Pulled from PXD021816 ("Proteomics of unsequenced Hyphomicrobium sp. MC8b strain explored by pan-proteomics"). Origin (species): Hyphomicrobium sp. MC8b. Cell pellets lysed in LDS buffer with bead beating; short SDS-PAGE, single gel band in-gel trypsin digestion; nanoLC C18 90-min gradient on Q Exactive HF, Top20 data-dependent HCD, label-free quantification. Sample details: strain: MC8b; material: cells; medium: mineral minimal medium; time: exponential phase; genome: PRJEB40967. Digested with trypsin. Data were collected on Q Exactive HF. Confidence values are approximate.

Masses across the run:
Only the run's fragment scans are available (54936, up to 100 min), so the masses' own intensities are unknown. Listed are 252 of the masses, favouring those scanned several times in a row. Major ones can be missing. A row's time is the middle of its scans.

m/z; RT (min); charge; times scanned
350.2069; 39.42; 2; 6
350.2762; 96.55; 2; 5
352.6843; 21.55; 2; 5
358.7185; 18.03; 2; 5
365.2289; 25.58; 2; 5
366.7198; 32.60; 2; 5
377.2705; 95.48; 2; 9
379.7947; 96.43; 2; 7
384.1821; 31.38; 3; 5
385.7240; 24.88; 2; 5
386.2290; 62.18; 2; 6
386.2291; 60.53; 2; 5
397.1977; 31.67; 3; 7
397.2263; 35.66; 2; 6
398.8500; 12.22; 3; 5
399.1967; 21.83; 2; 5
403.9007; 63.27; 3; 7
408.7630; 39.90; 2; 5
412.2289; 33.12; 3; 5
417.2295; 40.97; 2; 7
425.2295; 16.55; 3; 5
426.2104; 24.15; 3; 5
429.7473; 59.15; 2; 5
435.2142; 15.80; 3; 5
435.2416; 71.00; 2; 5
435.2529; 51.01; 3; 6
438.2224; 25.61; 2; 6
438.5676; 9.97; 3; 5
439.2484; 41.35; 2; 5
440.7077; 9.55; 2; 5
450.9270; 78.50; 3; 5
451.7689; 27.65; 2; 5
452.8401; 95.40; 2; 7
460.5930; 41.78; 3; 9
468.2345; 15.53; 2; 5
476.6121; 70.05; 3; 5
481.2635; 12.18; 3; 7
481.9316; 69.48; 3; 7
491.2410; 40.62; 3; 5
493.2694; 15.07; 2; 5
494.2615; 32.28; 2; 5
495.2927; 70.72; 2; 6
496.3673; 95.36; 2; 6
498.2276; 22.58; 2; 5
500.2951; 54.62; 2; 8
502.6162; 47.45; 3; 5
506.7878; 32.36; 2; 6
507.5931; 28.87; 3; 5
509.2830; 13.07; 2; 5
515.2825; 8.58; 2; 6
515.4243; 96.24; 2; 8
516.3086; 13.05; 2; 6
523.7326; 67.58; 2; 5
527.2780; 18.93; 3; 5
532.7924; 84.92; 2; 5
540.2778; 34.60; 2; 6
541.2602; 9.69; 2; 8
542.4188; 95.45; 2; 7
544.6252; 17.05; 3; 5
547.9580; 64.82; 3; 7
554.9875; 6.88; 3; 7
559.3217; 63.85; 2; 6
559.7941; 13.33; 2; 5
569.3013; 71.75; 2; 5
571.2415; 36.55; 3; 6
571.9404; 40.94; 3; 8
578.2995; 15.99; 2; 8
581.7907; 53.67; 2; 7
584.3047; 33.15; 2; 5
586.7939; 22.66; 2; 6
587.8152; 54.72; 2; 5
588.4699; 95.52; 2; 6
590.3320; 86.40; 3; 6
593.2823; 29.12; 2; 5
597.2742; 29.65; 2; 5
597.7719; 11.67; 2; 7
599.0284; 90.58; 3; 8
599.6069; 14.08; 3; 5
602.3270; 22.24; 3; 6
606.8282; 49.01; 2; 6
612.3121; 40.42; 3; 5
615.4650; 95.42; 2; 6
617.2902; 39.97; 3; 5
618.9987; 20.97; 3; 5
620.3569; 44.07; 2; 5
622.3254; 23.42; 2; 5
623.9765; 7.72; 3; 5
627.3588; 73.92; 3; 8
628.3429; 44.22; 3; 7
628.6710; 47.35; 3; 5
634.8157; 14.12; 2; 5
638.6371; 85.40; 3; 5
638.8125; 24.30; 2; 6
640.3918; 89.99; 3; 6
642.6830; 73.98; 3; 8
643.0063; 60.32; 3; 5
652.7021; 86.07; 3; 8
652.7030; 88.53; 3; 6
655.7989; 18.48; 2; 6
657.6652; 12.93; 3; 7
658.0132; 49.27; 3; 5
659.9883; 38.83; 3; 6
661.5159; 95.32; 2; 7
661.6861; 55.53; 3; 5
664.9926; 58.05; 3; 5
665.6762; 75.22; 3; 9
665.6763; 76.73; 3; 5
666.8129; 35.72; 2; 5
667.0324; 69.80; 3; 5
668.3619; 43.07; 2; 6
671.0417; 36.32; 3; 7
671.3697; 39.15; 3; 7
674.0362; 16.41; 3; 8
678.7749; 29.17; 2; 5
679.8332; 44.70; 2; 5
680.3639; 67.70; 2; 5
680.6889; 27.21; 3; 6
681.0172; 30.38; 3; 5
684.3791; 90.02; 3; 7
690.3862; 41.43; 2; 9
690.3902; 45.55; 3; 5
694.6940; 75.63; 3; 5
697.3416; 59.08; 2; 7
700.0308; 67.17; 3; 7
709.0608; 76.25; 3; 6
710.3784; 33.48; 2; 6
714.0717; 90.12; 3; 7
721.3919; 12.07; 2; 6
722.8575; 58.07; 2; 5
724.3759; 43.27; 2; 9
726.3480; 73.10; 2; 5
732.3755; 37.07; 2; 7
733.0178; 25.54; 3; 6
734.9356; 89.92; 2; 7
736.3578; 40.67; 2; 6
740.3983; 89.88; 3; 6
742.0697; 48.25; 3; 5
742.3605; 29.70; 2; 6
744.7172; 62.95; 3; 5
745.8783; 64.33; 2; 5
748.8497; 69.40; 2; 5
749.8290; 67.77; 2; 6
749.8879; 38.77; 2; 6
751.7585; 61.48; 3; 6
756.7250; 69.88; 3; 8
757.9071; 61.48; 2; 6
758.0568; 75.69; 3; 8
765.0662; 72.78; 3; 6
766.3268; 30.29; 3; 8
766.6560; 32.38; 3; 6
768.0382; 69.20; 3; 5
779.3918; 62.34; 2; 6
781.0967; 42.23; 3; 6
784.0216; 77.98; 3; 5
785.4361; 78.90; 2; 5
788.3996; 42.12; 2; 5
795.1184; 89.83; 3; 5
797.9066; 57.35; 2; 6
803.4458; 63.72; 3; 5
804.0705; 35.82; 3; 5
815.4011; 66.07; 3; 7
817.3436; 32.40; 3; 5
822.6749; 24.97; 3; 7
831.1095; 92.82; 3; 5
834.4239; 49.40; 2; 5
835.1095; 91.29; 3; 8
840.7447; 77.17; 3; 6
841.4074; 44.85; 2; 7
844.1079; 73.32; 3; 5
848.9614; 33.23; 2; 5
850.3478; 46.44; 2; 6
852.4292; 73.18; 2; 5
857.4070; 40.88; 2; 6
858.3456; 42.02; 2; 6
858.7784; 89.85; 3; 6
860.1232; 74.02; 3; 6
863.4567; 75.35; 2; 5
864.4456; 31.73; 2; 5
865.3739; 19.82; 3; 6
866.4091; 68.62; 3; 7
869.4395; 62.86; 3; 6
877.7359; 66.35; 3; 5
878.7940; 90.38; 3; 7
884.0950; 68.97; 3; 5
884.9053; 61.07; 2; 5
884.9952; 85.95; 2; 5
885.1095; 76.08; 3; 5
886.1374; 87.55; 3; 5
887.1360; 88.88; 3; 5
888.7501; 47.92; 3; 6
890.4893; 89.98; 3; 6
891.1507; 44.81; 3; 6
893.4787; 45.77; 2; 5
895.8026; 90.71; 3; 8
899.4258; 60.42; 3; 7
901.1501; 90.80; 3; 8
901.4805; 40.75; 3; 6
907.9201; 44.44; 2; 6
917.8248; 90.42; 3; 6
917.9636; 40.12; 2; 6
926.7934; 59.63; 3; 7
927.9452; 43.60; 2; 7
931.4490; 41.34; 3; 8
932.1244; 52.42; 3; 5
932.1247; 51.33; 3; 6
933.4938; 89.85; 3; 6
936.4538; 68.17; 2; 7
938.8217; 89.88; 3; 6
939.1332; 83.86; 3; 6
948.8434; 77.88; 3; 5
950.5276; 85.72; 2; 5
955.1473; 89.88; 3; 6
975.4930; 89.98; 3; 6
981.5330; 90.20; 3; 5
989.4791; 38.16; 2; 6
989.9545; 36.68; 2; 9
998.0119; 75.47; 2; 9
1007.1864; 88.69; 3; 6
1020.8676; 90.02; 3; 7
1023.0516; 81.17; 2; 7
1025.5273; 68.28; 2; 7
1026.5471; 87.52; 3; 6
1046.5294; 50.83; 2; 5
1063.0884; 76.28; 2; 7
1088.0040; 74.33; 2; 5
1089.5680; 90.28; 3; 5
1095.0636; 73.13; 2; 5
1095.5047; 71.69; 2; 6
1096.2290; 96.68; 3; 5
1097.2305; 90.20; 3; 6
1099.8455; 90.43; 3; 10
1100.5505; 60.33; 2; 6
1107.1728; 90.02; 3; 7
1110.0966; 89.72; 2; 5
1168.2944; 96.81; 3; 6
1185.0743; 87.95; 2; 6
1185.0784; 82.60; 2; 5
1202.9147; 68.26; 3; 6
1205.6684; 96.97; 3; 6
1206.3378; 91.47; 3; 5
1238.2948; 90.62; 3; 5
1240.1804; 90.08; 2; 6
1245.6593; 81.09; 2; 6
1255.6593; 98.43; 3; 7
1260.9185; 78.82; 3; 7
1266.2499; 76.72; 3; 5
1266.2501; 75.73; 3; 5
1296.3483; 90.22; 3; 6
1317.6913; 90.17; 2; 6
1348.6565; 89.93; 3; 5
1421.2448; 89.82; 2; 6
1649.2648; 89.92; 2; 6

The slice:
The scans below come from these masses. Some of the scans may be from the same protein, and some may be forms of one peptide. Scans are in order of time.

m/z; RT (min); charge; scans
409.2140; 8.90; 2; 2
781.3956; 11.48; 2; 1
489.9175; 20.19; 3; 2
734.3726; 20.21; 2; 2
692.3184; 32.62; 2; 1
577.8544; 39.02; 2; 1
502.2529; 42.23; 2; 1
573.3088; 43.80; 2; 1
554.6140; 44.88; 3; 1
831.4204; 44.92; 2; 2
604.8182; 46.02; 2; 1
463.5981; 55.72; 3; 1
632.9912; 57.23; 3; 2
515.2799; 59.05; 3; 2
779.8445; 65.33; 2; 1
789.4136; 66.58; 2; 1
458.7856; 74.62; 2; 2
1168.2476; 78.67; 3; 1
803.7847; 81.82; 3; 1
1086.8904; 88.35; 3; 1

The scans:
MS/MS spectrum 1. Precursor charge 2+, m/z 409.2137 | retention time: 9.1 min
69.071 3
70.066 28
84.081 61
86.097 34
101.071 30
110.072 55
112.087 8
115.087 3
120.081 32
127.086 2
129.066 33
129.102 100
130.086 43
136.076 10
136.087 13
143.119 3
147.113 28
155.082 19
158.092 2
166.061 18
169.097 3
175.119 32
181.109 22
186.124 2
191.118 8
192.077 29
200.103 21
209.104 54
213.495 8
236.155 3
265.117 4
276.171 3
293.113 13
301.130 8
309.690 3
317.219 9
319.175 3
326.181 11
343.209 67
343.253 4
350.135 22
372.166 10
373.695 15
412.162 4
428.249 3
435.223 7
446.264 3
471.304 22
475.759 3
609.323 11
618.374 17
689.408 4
Peak labels: 147.113 y1 +K, 317.219 y3 +GI, 446.264 y4 +E, 609.323 y5 +Y, 373.695 y6²⁺ +H, 209.104 b2 +AH, 372.166 b3 +Y, 129.102 y1-H2O, 130.086 y1-NH3, 428.249 y4-H2O, 181.109 a2, 350.135 internal YEG, 84.081 immonium K-NH3, 86.097 immonium L/I, 110.072 immonium H, 136.076 immonium Y
Peptide call: AHYEGIK [confident, 98%]
Protein: Non-heme chloroperoxidase (SAMN04488557_2975, A0A1I7NQU7, Hyphomicrobium facile)
Another precursor seems to contribute: GAAFKPAR (2+, m/z 409.24): 129.066 b2, 175.119 y1, 200.103 b3, 343.209 y3, 471.304 y4, 618.374 y5, 689.408 y6

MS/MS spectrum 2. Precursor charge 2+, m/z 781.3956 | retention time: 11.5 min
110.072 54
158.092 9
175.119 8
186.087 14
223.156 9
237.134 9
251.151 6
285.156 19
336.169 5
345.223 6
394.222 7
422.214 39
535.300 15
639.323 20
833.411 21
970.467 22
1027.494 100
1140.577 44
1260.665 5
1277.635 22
Peak labels: 175.119 y1 +R, 345.223 y3 +VA, 833.411 y9, 970.467 y10 +H, 1027.494 y11 +G, 1140.577 y12 +I, 1277.635 y13 +H, 639.323 y13²⁺, 186.087 b2 +NA, 285.156 b3 +V, 422.214 b4 +H, 535.300 b5 +I, 158.092 a2, 394.222 a4, 223.156 internal HI-CO, 237.134 internal VH, 251.151 internal HI, 110.072 immonium H
Peptide call: NAVHIGHSTGGGEVAR [confident, 99%]
Protein: Non-heme chloroperoxidase (SAMN04488557_2975, A0A1I7NQU7, Hyphomicrobium facile)

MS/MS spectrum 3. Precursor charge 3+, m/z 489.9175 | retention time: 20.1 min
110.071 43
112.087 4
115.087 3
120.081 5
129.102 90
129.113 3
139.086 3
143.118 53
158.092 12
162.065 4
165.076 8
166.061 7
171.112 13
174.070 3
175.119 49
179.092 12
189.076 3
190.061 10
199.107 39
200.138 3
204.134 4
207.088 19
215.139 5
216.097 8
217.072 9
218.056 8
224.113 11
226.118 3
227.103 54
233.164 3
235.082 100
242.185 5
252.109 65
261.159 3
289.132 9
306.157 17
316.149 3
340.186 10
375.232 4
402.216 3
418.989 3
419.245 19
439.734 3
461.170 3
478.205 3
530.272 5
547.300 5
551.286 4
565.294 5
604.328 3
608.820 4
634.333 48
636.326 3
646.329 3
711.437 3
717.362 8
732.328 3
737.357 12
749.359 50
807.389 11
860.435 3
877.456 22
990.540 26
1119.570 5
Peak labels: 175.119 y1 +R, 306.157 y2 +M, 419.245 y3 +I, 547.300 y4 +Q, 634.333 y5 +S, 749.359 y6 +D, 877.456 y7 +K, 990.540 y8 +L, 1119.570 y9 +E, 608.820 y10²⁺ +P, 252.109 b2 +NH, 478.205 b4 +PE, 158.092 y1-NH3, 289.132 y2-NH3, 402.216 y3-NH3, 530.272 y4-NH3, 732.328 y6-NH3, 860.435 y7-NH3, 551.286 y9-H2O²⁺, 235.082 b2-NH3, 461.170 b4-NH3, 224.113 a2, 199.107 internal PE-CO, 216.097 internal SQ, 227.103 internal PE, 242.185 internal LK, 340.186 internal PEL, 110.071 immonium H, 112.087 immonium R-NH3, 129.113 immonium R
Peptide call: NHPELKDSQIMR [confident, 99%]
Protein: Putative cytoplasmic protein (HYPDE_36638, N0B632, Hyphomicrobium denitrificans)

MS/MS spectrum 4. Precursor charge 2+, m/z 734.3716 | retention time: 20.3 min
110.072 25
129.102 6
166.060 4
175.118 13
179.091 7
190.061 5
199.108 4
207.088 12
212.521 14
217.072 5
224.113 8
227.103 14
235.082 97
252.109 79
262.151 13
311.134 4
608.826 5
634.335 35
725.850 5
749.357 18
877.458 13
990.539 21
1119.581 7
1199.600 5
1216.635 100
Same neutral mass as scan 3, at another charge and at about the same time. Shared peaks include that scan's b2, y1, y5, y6, y7, y8, y9 and y10²⁺.
Peak labels: 175.118 y1 +R, 634.335 y5, 749.357 y6 +D, 877.458 y7 +K, 990.539 y8 +L, 1119.581 y9 +E, 1216.635 y10 +P, 608.826 y10²⁺, 252.109 b2 +NH, 1199.600 y10-NH3, 235.082 b2-NH3, 224.113 a2, 725.850 precursor-NH3²⁺, 199.108 internal PE-CO, 227.103 internal PE, 110.072 immonium H
Peptide call: NHPELKDSQIMR [confident, 99%]
Protein: Putative cytoplasmic protein (HYPDE_36638, N0B632, Hyphomicrobium denitrificans)

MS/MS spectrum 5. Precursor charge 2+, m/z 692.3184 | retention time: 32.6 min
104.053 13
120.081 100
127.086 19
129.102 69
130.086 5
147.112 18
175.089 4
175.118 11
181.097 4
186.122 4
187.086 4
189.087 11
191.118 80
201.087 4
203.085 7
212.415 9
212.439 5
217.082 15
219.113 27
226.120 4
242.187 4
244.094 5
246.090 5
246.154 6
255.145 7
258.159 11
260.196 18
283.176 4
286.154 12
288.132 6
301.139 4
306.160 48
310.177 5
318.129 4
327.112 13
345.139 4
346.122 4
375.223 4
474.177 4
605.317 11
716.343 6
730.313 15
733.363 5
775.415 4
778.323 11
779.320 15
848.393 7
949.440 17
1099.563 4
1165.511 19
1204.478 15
Peak labels: 147.112 y1 +K, 260.196 y2 +L, 375.223 y3 +D, 605.317 y5 +TE, 733.363 y6 +Q, 848.393 y7 +D, 949.440 y8 +T, 1165.511 y10 +SE, 219.113 b2 +AF, 779.320 b7, 129.102 y1-H2O, 130.086 y1-NH3, 242.187 y2-H2O, 716.343 y6-NH3, 288.132 b3-H2O, 191.118 a2, 189.087 internal SE-CO, 217.082 internal SE, 244.094 internal DQ, 318.129 internal SET, 345.139 internal TDQ, 346.122 internal ETD, 474.177 internal ETDQ, 120.081 immonium F
Peptide call: AFSETDQTEDLK [confident, 99%]
Protein: Non-heme chloroperoxidase (SAMN04488557_2975, A0A1I7NQU7, Hyphomicrobium facile)

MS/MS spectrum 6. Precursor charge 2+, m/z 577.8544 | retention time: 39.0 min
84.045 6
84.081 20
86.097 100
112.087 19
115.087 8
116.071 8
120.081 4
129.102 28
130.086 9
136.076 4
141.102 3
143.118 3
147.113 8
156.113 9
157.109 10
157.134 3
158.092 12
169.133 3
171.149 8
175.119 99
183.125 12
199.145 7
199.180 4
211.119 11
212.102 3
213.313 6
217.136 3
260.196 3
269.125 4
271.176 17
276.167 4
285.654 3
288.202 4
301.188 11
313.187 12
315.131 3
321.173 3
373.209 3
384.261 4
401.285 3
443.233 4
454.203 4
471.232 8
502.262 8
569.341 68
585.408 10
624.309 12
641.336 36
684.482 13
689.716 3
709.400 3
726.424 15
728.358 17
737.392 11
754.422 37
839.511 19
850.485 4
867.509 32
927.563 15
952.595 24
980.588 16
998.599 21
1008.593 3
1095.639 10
Peak labels: 175.119 y1 +R, 288.202 y2 +L, 401.285 y3 +I, 585.408 y5 +AI, 684.482 y6 +V, 927.563 y8 +NE, 998.599 y9 +A, 471.232 b4, 285.654 b5²⁺ +V, 641.336 b6 +A, 321.173 b6²⁺, 754.422 b7 +I, 867.509 b8 +I, 980.588 b9 +L, 157.109 y1-H2O, 158.092 y1-NH3, 271.176 y2-NH3, 384.261 y3-NH3, 211.119 b2-NH3, 454.203 b4-NH3, 624.309 b6-NH3, 737.392 b7-NH3, 850.485 b8-NH3, 443.233 a4, 726.424 a7, 839.511 a8, 952.595 a9, 569.341 precursor-NH3²⁺, 315.131 internal ANE, 84.045 immonium E-H2O, 86.097 immonium L/I, 112.087 immonium R-NH3
Peptide call: RANEVAIILR [confident, 99%]
Protein: sulfate adenylyltransferase (SAMN04488557_3862, A0A1I7NVY3, Hyphomicrobium facile)

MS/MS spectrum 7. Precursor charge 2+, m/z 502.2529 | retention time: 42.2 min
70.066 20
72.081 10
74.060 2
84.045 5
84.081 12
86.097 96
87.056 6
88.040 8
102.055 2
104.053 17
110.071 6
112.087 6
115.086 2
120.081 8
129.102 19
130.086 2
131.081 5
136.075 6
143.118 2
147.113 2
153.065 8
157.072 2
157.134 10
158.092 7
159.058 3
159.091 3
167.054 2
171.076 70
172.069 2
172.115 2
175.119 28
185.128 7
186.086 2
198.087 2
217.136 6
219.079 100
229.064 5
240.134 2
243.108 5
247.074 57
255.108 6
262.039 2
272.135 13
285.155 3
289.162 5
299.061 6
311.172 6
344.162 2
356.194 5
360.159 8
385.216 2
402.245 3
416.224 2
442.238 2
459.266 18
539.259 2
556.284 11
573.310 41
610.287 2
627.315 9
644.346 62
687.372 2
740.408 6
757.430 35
Peak labels: 175.119 y1 +R, 289.162 y2 +N, 402.245 y3 +L, 459.266 y4 +G, 573.310 y5 +N, 644.346 y6 +A, 757.430 y7 +L, 247.074 b2 +DM, 360.159 b3 +L, 158.092 y1-NH3, 272.135 y2-NH3, 385.216 y3-NH3, 442.238 y4-NH3, 556.284 y5-NH3, 627.315 y6-NH3, 740.408 y7-NH3, 229.064 b2-H2O, 88.040 a1, 219.079 a2, 157.134 internal LA-CO, 185.128 internal LA, 186.086 internal AN, 243.108 internal ANG, 285.155 internal NGL, 356.194 internal LANG, 86.097 immonium L/I, 87.056 immonium N, 104.053 immonium M, 112.087 immonium R-NH3
Peptide call: DMLANGLNR [confident, 99%]
Protein: sulfate adenylyltransferase (SAMN04488557_3862, A0A1I7NVY3, Hyphomicrobium facile)

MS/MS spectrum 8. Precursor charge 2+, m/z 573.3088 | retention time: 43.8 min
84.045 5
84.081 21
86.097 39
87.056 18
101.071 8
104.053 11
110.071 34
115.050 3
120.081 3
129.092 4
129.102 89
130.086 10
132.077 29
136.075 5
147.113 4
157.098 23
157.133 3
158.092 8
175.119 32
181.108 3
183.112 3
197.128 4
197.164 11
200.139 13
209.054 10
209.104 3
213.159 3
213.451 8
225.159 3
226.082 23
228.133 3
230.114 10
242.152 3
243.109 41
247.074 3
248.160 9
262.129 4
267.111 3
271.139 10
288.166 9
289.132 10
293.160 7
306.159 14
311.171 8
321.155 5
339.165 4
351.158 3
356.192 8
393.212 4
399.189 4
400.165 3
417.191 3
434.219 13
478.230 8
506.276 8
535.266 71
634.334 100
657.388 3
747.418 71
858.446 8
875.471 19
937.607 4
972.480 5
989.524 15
Peak labels: 175.119 y1 +R, 306.159 y2 +M, 434.219 y3 +Q, 535.266 y4 +T, 634.334 y5 +V, 747.418 y6 +L, 875.471 y7 +Q, 989.524 y8 +N, 157.098 b2 +GV, 271.139 b3 +N, 158.092 y1-NH3, 289.132 y2-NH3, 417.191 y3-NH3, 858.446 y7-NH3, 129.102 a2, 213.159 internal LV, 230.114 internal TQ, 242.152 internal QL, 243.109 internal NQ, 356.192 internal NQL, 84.045 immonium Q-NH3, 86.097 immonium L/I, 87.056 immonium N, 101.071 immonium Q, 104.053 immonium M
Peptide call: GVNQLVTQMR [confident, 99%]
Protein: MotA/TolQ/ExbB proton channel family protein (SAMN04488557_0841, A0A1I7MZH6, Hyphomicrobium facile)

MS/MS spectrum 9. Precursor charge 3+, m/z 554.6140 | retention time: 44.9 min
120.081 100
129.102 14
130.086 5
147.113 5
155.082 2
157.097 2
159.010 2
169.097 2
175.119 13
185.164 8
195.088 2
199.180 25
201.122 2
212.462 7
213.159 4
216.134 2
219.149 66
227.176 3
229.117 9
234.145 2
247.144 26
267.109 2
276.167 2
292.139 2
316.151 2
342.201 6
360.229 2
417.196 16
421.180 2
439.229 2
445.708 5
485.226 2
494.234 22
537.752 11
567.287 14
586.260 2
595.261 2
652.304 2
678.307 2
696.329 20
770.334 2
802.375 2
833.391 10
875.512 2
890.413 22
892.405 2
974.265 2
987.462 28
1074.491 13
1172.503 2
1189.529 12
Peak labels: 175.119 y1 +R, 276.167 y2 +T, 439.229 y3 +Y, 567.287 y4 +Q, 696.329 y5 +E, 833.391 y6 +H, 417.196 y6²⁺, 890.413 y7 +G, 445.708 y7²⁺, 987.462 y8 +P, 494.234 y8²⁺, 1074.491 y9 +S, 537.752 y9²⁺, 1189.529 y10 +D, 595.261 y10²⁺, 247.144 b2 +FV, 360.229 b3 +I, 485.226 y8-H2O²⁺, 1172.503 y10-NH3, 586.260 y10-H2O²⁺, 219.149 a2, 155.082 internal PG, 185.164 internal VI-CO, 195.088 internal GH, 199.180 internal II-CO, 201.122 internal ID-CO, 213.159 internal VI, 227.176 internal II, 229.117 internal ID, 267.109 internal HE, 292.139 internal PGH, 316.151 internal IDS, 342.201 internal IID, 421.180 internal PGHE, 120.081 immonium F
Peptide call: FVIIDSPGHEQYTR [confident, 99%]
Protein: sulfate adenylyltransferase (SAMN04488557_3862, A0A1I7NVY3, Hyphomicrobium facile)

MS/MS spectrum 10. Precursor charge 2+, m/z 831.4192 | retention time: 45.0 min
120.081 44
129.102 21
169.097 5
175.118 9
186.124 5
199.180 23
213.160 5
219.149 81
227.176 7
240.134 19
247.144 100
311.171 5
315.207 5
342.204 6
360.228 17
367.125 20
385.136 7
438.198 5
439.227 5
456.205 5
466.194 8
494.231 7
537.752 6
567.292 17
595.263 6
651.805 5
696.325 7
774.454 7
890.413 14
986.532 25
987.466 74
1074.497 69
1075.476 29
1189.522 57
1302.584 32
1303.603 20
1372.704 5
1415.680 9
Same neutral mass as scan 9, at another charge and at about the same time. Shared peaks include that scan's y5, y7, y8, y8²⁺, y9, y9²⁺, y10 and y10²⁺.
Peak labels: 175.118 y1 +R, 439.227 y3 +YT, 567.292 y4 +Q, 696.325 y5 +E, 890.413 y7 +GH, 987.466 y8 +P, 494.231 y8²⁺, 1074.497 y9 +S, 537.752 y9²⁺, 1189.522 y10 +D, 595.263 y10²⁺, 1302.584 y11 +I, 651.805 y11²⁺, 1415.680 y12 +I, 247.144 b2 +FV, 360.228 b3 +I, 219.149 a2, 199.180 internal II-CO, 213.160 internal VI, 227.176 internal II, 342.204 internal IID, 120.081 immonium F
Peptide call: FVIIDSPGHEQYTR [confident, 99%]
Protein: sulfate adenylyltransferase (SAMN04488557_3862, A0A1I7NVY3, Hyphomicrobium facile)

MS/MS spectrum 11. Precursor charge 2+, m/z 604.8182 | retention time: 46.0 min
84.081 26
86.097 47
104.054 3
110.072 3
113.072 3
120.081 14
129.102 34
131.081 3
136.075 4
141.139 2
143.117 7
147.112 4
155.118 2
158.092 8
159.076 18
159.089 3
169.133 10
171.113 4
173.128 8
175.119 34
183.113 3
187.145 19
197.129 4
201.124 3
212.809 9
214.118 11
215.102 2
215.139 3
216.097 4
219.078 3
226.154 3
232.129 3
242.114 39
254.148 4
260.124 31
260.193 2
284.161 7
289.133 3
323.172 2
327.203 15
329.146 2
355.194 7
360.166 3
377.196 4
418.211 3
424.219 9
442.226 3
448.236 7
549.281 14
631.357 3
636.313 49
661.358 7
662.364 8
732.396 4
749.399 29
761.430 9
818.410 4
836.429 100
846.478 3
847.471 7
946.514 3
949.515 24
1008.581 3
Peak labels: 175.119 y1 +R, 377.196 y3 +AM, 448.236 y4 +A, 549.281 y5 +T, 636.313 y6 +S, 749.399 y7 +L, 836.429 y8 +S, 949.515 y9 +L, 159.076 b2 +TG, 260.124 b3 +T, 158.092 y1-NH3, 289.133 y2-NH3, 242.114 b3-H2O, 355.194 b4-H2O, 442.226 b5-H2O, 131.081 a2, 232.129 a3, 173.128 internal LS-CO, 183.113 internal LS-H2O, 187.145 internal TL-CO, 197.129 internal TL-H2O, 201.124 internal LS, 215.139 internal TL, 86.097 immonium L/I, 104.054 immonium M
Peptide call: TGTLSLSTAAMR [likely, 80%]; alternatively TGTISLSTAAMR [unlikely, 20%]
I/L variants: identical fragment masses.
Protein: MotA/TolQ/ExbB proton channel family protein (SAMN04488557_0841, A0A1I7MZH6, Hyphomicrobium facile)

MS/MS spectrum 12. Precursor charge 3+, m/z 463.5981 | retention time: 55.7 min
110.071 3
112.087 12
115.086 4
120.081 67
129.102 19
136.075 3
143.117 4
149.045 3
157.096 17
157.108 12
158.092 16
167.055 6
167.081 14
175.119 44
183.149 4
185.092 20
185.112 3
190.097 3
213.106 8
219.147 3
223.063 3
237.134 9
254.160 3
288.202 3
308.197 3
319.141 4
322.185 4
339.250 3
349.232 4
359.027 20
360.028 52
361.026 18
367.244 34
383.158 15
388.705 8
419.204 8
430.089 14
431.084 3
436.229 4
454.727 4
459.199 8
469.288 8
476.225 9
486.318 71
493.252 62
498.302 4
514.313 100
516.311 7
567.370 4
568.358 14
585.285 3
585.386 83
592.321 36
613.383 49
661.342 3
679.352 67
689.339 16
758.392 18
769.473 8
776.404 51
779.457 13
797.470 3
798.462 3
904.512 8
Peak labels: 175.119 y1 +R, 322.185 y2 +F, 436.229 y3 +N, 493.252 y4 +G, 592.321 y5 +V, 679.352 y6 +S, 776.404 y7 +P, 388.705 y7²⁺, 254.160 b2 +RP, 367.244 b3 +I, 514.313 b4 +F, 613.383 b5 +V, 797.470 b7 +PS, 157.108 y1-H2O, 158.092 y1-NH3, 419.204 y3-NH3, 476.225 y4-NH3, 661.342 y6-H2O, 758.392 y7-H2O, 237.134 b2-NH3, 349.232 b3-H2O, 779.457 b7-H2O, 339.250 a3, 486.318 a4, 585.386 a5, 769.473 a7, 129.102 internal VG-CO, 157.096 internal VG, 167.081 internal PS-H2O, 185.092 internal PS, 319.141 internal GNF, 112.087 immonium R-NH3, 120.081 immonium F
Peptide call: RPIFVPSVGNFR [confident, 99%]
Protein: N-acetyl-gamma-glutamyl-phosphate reductase (argC, A0A1I7ND46, Hyphomicrobium facile)

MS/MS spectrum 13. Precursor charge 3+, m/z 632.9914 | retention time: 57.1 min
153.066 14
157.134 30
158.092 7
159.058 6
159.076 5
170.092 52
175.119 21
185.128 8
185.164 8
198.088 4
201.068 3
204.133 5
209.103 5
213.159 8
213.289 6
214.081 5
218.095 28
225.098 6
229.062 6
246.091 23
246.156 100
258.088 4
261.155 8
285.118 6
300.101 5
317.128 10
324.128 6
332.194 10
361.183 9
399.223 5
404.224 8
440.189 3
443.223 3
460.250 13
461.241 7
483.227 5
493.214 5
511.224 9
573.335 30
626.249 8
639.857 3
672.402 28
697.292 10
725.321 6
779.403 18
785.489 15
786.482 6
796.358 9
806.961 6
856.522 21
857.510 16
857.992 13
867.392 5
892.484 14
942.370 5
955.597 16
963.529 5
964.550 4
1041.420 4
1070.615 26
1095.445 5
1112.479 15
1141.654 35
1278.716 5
Peak labels: 175.119 y1 +R, 246.156 y2 +A, 361.183 y3 +D, 460.250 y4 +V, 573.335 y5 +L, 672.402 y6 +V, 785.489 y7 +I, 856.522 y8 +A, 955.597 y9 +V, 1070.615 y10 +D, 1141.654 y11 +A, 1278.716 y12 +H, 639.857 y12²⁺, 246.091 b2 +NM, 317.128 b3 +A, 942.370 b10, 1112.479 b12 +VA, 158.092 y1-NH3, 443.223 y4-NH3, 229.062 b2-NH3, 300.101 b3-NH3, 1095.445 b12-NH3, 218.095 a2, 157.134 internal AI-CO, 159.076 internal AS, 185.128 internal AI, 185.164 internal IV-CO, 209.103 internal HA, 213.159 internal IV, 225.098 internal SH, 324.128 internal HAD, 399.223 internal DVAI
Peptide call: NMASGASHADVAIVLVDAR [confident, 99%]
Protein: sulfate adenylyltransferase (SAMN04488557_3862, A0A1I7NVY3, Hyphomicrobium facile)

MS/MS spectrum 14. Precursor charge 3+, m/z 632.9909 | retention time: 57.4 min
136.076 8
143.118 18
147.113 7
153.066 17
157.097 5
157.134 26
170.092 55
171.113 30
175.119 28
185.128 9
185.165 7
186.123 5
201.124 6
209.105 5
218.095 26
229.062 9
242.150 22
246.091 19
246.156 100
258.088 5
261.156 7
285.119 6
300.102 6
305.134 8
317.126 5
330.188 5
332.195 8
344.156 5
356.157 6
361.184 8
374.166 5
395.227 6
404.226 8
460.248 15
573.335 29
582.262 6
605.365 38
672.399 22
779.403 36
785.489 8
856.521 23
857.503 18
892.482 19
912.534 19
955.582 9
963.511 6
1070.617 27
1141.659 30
Same precursor as scan 13 and at about the same time. Shared peaks include scan 13's y4, y5, y6, y7, y8, y9, y10 and y11.
Peak labels: 175.119 y1 +R, 246.156 y2 +A, 361.184 y3 +D, 460.248 y4 +V, 573.335 y5 +L, 672.399 y6 +V, 785.489 y7 +I, 856.521 y8 +A, 955.582 y9 +V, 1070.617 y10 +D, 1141.659 y11 +A, 246.091 b2 +NM, 317.126 b3 +A, 344.156 y3-NH3, 229.062 b2-NH3, 300.102 b3-NH3, 218.095 a2, 143.118 internal VA-CO, 157.134 internal AI-CO, 171.113 internal VA, 185.128 internal AI, 209.105 internal HA
Peptide call: NMASGASHADVAIVLVDAR [confident, 99%]
Protein: sulfate adenylyltransferase (SAMN04488557_3862, A0A1I7NVY3, Hyphomicrobium facile)

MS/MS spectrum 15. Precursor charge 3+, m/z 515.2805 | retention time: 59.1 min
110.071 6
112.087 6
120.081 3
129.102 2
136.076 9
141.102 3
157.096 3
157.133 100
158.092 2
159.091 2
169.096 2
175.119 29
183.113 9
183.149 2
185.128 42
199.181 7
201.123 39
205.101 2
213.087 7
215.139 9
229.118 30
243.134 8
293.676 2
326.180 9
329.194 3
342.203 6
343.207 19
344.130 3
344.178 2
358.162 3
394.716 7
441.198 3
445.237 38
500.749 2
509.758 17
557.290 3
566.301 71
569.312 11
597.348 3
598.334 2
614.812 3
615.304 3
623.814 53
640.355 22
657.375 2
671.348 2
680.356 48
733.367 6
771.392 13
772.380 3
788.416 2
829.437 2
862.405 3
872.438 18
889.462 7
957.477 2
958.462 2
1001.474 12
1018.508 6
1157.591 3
Peak labels: 175.119 y1 +R, 343.207 y3 +PA, 293.676 y5²⁺ +SR, 657.375 y6 +A, 329.194 y6²⁺, 788.416 y7 +M, 394.716 y7²⁺, 889.462 y8 +T, 445.237 y8²⁺, 1018.508 y9 +E, 509.758 y9²⁺, 566.301 y10²⁺ +L, 623.814 y11²⁺ +D, 680.356 y12²⁺ +L, 185.128 b2 +AL, 158.092 y1-NH3, 326.180 y3-NH3, 569.312 y5-NH3, 640.355 y6-NH3, 771.392 y7-NH3, 872.438 y8-NH3, 1001.474 y9-NH3, 500.749 y9-H2O²⁺, 557.290 y10-H2O²⁺, 614.812 y11-H2O²⁺, 615.304 y11-NH3²⁺, 671.348 y12-H2O²⁺, 157.133 a2, 141.102 internal PA-CO, 169.096 internal PA, 201.123 internal LD-CO, 215.139 internal LE-CO, 229.118 internal LD, 243.134 internal LE, 342.203 internal LLD, 358.162 internal DLE, 112.087 immonium R-NH3
Peptide call: ALLDLETMASRPAR [confident, 99%]
Protein: sulfate adenylyltransferase (SAMN04488557_3862, A0A1I7NVY3, Hyphomicrobium facile)

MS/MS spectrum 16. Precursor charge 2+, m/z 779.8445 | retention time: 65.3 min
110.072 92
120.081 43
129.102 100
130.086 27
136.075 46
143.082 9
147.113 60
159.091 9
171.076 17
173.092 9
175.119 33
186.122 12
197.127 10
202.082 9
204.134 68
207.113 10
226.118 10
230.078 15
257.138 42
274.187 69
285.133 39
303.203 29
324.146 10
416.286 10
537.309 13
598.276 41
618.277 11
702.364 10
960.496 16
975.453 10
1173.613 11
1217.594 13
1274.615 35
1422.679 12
Peak labels: -
Peptide call: no peptide assigned

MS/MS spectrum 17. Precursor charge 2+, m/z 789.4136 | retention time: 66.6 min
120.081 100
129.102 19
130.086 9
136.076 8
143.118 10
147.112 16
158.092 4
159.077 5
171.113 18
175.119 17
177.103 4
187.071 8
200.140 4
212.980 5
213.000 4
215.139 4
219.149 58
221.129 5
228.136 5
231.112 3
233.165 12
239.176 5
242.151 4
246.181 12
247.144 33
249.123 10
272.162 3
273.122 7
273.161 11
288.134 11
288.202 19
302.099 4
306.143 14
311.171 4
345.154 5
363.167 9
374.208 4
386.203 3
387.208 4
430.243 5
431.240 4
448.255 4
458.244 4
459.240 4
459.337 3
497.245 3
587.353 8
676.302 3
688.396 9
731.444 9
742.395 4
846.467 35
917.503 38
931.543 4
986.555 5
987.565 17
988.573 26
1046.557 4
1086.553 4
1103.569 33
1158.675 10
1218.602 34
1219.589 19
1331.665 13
Peak labels: 175.119 y1 +R, 288.202 y2 +I, 587.353 y5 +GLE, 688.396 y6 +T, 846.467 y8 +GT, 917.503 y9 +A, 1046.557 y10 +E, 1103.569 y11 +G, 1218.602 y12 +D, 1331.665 y13 +I, 247.144 b2 +VF, 158.092 y1-NH3, 1086.553 y11-NH3, 219.149 a2, 143.118 internal GL-CO, 159.077 internal GT, 171.113 internal GL, 187.071 internal GE, 272.162 internal TGL, 302.099 internal DGE, 120.081 immonium F
Peptide call: VFIDGEAGTTGLEIR [confident, 99%]
Protein: N-acetyl-gamma-glutamyl-phosphate reductase (argC, A0A1I7ND46, Hyphomicrobium facile)

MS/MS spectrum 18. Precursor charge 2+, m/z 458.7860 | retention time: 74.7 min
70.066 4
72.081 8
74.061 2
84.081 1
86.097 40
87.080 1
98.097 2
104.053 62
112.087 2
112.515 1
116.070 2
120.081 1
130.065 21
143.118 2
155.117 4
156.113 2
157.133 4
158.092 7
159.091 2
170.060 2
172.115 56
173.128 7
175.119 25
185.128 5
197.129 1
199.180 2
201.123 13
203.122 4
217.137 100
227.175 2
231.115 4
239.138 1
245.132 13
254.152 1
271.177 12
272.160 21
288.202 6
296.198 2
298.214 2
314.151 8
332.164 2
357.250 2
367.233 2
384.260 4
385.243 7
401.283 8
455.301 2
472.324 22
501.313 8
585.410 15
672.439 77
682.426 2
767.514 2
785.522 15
Peak labels: 175.119 y1 +R, 288.202 y2 +L, 401.283 y3 +L, 472.324 y4 +A, 585.410 y5 +L, 672.439 y6 +S, 785.522 y7 +L, 245.132 b2 +ML, 332.164 b3 +S, 158.092 y1-NH3, 271.177 y2-NH3, 384.260 y3-NH3, 455.301 y4-NH3, 767.514 y7-H2O, 314.151 b3-H2O, 217.137 a2, 157.133 internal LA-CO, 173.128 internal LS-CO, 185.128 internal LA, 199.180 internal LL-CO, 201.123 internal LS, 227.175 internal LL, 254.152 internal SLA-H2O, 272.160 internal SLA, 298.214 internal LAL, 385.243 internal LSLA, 86.097 immonium L/I, 104.053 immonium M, 112.087 immonium R-NH3
Peptide call: MLSLALLR [confident, 99%]
Protein: Phosphohistidine phosphatase (SAMN04488557_3912, A0A1I7NW42, Hyphomicrobium facile)

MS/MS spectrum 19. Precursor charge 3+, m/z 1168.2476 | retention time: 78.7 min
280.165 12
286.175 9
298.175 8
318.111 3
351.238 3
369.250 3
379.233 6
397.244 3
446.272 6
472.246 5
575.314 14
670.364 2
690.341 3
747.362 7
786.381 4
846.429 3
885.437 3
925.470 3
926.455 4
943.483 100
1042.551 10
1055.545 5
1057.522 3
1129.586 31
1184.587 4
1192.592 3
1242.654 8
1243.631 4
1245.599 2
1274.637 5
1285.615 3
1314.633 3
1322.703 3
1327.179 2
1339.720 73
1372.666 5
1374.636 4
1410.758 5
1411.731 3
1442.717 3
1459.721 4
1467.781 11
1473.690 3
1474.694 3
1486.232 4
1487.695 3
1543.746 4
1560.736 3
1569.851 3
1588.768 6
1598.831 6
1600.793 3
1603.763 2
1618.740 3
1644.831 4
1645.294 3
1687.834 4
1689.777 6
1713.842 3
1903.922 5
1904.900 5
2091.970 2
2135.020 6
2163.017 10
Peak labels: -
Peptide call: unidentified

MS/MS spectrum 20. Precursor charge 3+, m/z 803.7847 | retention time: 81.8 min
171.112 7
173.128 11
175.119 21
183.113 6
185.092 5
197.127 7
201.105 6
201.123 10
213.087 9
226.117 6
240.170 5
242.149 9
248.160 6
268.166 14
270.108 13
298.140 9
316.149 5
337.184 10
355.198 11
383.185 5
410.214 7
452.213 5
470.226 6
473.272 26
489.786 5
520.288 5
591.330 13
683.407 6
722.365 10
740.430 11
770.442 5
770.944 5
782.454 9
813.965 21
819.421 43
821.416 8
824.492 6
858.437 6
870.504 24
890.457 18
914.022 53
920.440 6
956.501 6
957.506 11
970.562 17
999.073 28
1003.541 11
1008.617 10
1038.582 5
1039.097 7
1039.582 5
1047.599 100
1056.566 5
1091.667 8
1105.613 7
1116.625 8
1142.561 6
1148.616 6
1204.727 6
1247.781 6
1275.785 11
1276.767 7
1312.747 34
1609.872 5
Peak labels: 175.119 y1 +R, 520.288 y4 +TML, 591.330 y5 +A, 722.365 y6 +M, 819.421 y7 +P, 410.214 y7²⁺, 890.457 y8 +A, 1003.541 y9 +L, 1116.625 y10 +L, 1312.747 y12 +PV, 770.442 y14²⁺ +AR, 813.965 y15²⁺ +S, 870.504 y16²⁺ +I, 914.022 y17²⁺ +S, 970.562 y18²⁺ +L, 999.073 y19²⁺ +G, 1047.599 y20²⁺ +P, 201.123 b2 +IS, 316.149 b3 +D, 470.226 b5 +PG, 183.113 b2-H2O, 298.140 b3-H2O, 452.213 b5-H2O, 173.128 a2, 171.112 internal GL, 185.092 internal DP-CO, 197.127 internal PV, 213.087 internal DP, 268.166 internal PGL, 270.108 internal DPG, 355.198 internal PGLS, 770.944 y14²⁺ iso1
Peptide call: ISDPGLSISARPVLLAPMATMLR [confident, 99%]
Protein: MotA/TolQ/ExbB proton channel family protein (SAMN04488557_0841, A0A1I7MZH6, Hyphomicrobium facile)

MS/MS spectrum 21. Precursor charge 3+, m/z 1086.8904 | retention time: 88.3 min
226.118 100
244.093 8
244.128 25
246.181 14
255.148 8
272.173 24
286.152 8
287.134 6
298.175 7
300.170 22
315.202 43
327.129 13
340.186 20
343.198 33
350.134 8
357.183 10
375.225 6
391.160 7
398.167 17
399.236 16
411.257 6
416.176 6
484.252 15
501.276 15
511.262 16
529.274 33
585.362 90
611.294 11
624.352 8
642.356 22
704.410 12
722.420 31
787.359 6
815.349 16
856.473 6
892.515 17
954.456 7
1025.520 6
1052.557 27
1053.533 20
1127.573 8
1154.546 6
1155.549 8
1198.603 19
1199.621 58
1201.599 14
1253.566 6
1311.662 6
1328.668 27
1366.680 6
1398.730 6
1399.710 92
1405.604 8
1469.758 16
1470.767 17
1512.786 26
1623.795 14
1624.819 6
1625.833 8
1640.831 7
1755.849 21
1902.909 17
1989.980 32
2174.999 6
Peak labels: 246.181 y2 +VK, 375.225 y3 +E, 585.362 y5 +PL, 722.420 y6 +H, 892.515 y8 +GL, 1052.557 y9 +C(cam), 1199.621 y10 +F, 1328.668 y11 +E, 1399.710 y12 +A, 1512.786 y13 +I, 1640.831 y14 +Q, 1755.849 y15 +D, 1902.909 y16 +F, 1989.980 y17 +S, 244.128 b3 +ATA, 343.198 b4 +V, 529.274 b5 +W, 642.356 b6 +L, 704.410 y6-H2O, 1311.662 y11-NH3, 1623.795 y14-NH3, 226.118 b3-H2O, 511.262 b5-H2O, 624.352 b6-H2O, 315.202 a4, 244.093 internal EN, 272.173 internal WL-CO, 287.134 internal NTA, 300.170 internal WL, 340.186 internal PLE, 350.134 internal SFD, 391.160 internal FDQ, 399.236 internal VWL, 416.176 internal ENTA
Peptide call: ATAVWLVENTALSFDQIAEFC(cam)GLHPLEVK [confident, 99%]
Protein: Putative cytoplasmic protein (HYPDE_36638, N0B632, Hyphomicrobium denitrificans)

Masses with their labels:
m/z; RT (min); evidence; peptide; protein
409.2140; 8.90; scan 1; AHYEGIK; Non-heme chloroperoxidase (A0A1I7NQU7)
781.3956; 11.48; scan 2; NAVHIGHSTGGGEVAR; Non-heme chloroperoxidase (A0A1I7NQU7)
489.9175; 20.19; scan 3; NHPELKDSQIMR; Putative cytoplasmic protein (N0B632)
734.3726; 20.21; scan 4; NHPELKDSQIMR; Putative cytoplasmic protein (N0B632)
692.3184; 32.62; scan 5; AFSETDQTEDLK; Non-heme chloroperoxidase (A0A1I7NQU7)
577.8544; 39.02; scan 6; RANEVAIILR; sulfate adenylyltransferase (A0A1I7NVY3)
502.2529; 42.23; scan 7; DMLANGLNR; sulfate adenylyltransferase (A0A1I7NVY3)
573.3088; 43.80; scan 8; GVNQLVTQMR; MotA/TolQ/ExbB proton channel family protein (A0A1I7MZH6)
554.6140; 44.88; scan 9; FVIIDSPGHEQYTR; sulfate adenylyltransferase (A0A1I7NVY3)
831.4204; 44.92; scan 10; FVIIDSPGHEQYTR; sulfate adenylyltransferase (A0A1I7NVY3)
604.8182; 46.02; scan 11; TGTLSLSTAAMR (I or L uncertain); MotA/TolQ/ExbB proton channel family protein (A0A1I7MZH6)
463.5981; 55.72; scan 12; RPIFVPSVGNFR; argC
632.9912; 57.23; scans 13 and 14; NMASGASHADVAIVLVDAR; sulfate adenylyltransferase (A0A1I7NVY3)
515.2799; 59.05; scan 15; ALLDLETMASRPAR; sulfate adenylyltransferase (A0A1I7NVY3)
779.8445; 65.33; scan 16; not assigned; -
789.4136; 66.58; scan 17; VFIDGEAGTTGLEIR; argC
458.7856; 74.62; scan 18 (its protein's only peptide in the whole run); MLSLALLR; Phosphohistidine phosphatase (A0A1I7NW42) (rests on one peptide)
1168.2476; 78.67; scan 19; not assigned; -
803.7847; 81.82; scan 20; ISDPGLSISARPVLLAPMATMLR; MotA/TolQ/ExbB proton channel family protein (A0A1I7MZH6)
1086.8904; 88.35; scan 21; ATAVWLVENTALSFDQIAEFC(cam)GLHPLEVK; Putative cytoplasmic protein (N0B632)

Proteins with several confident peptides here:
- Scans 1, 2 and 5: 3 peptides of Non-heme chloroperoxidase (SAMN04488557_2975, A0A1I7NQU7, Hyphomicrobium facile). These scans cover residues 90-105 and 197-215 of its 278 residues.
- Scans 3, 4 and 21: 2 peptides of Putative cytoplasmic protein (HYPDE_36638, N0B632, Hyphomicrobium denitrificans). These scans cover residues 11-39 and 117-128 of its 261 residues.
- Scans 6, 7, 9, 10, 13, 14 and 15: 5 peptides of sulfate adenylyltransferase (SAMN04488557_3862, A0A1I7NVY3, Hyphomicrobium facile). These scans cover residues 113-145, 376-389, 457-465 and 480-489 of its 511 residues.
- Scans 8, 11 and 20: 3 peptides of MotA/TolQ/ExbB proton channel family protein (SAMN04488557_0841, A0A1I7MZH6, Hyphomicrobium facile). These scans cover residues 91-113, 116-127 and 305-314 of its 349 residues.
- Scans 12 and 17: 2 peptides of N-acetyl-gamma-glutamyl-phosphate reductase (argC, A0A1I7ND46, Hyphomicrobium facile). These scans cover residues 14-28 and 203-214 of its 316 residues.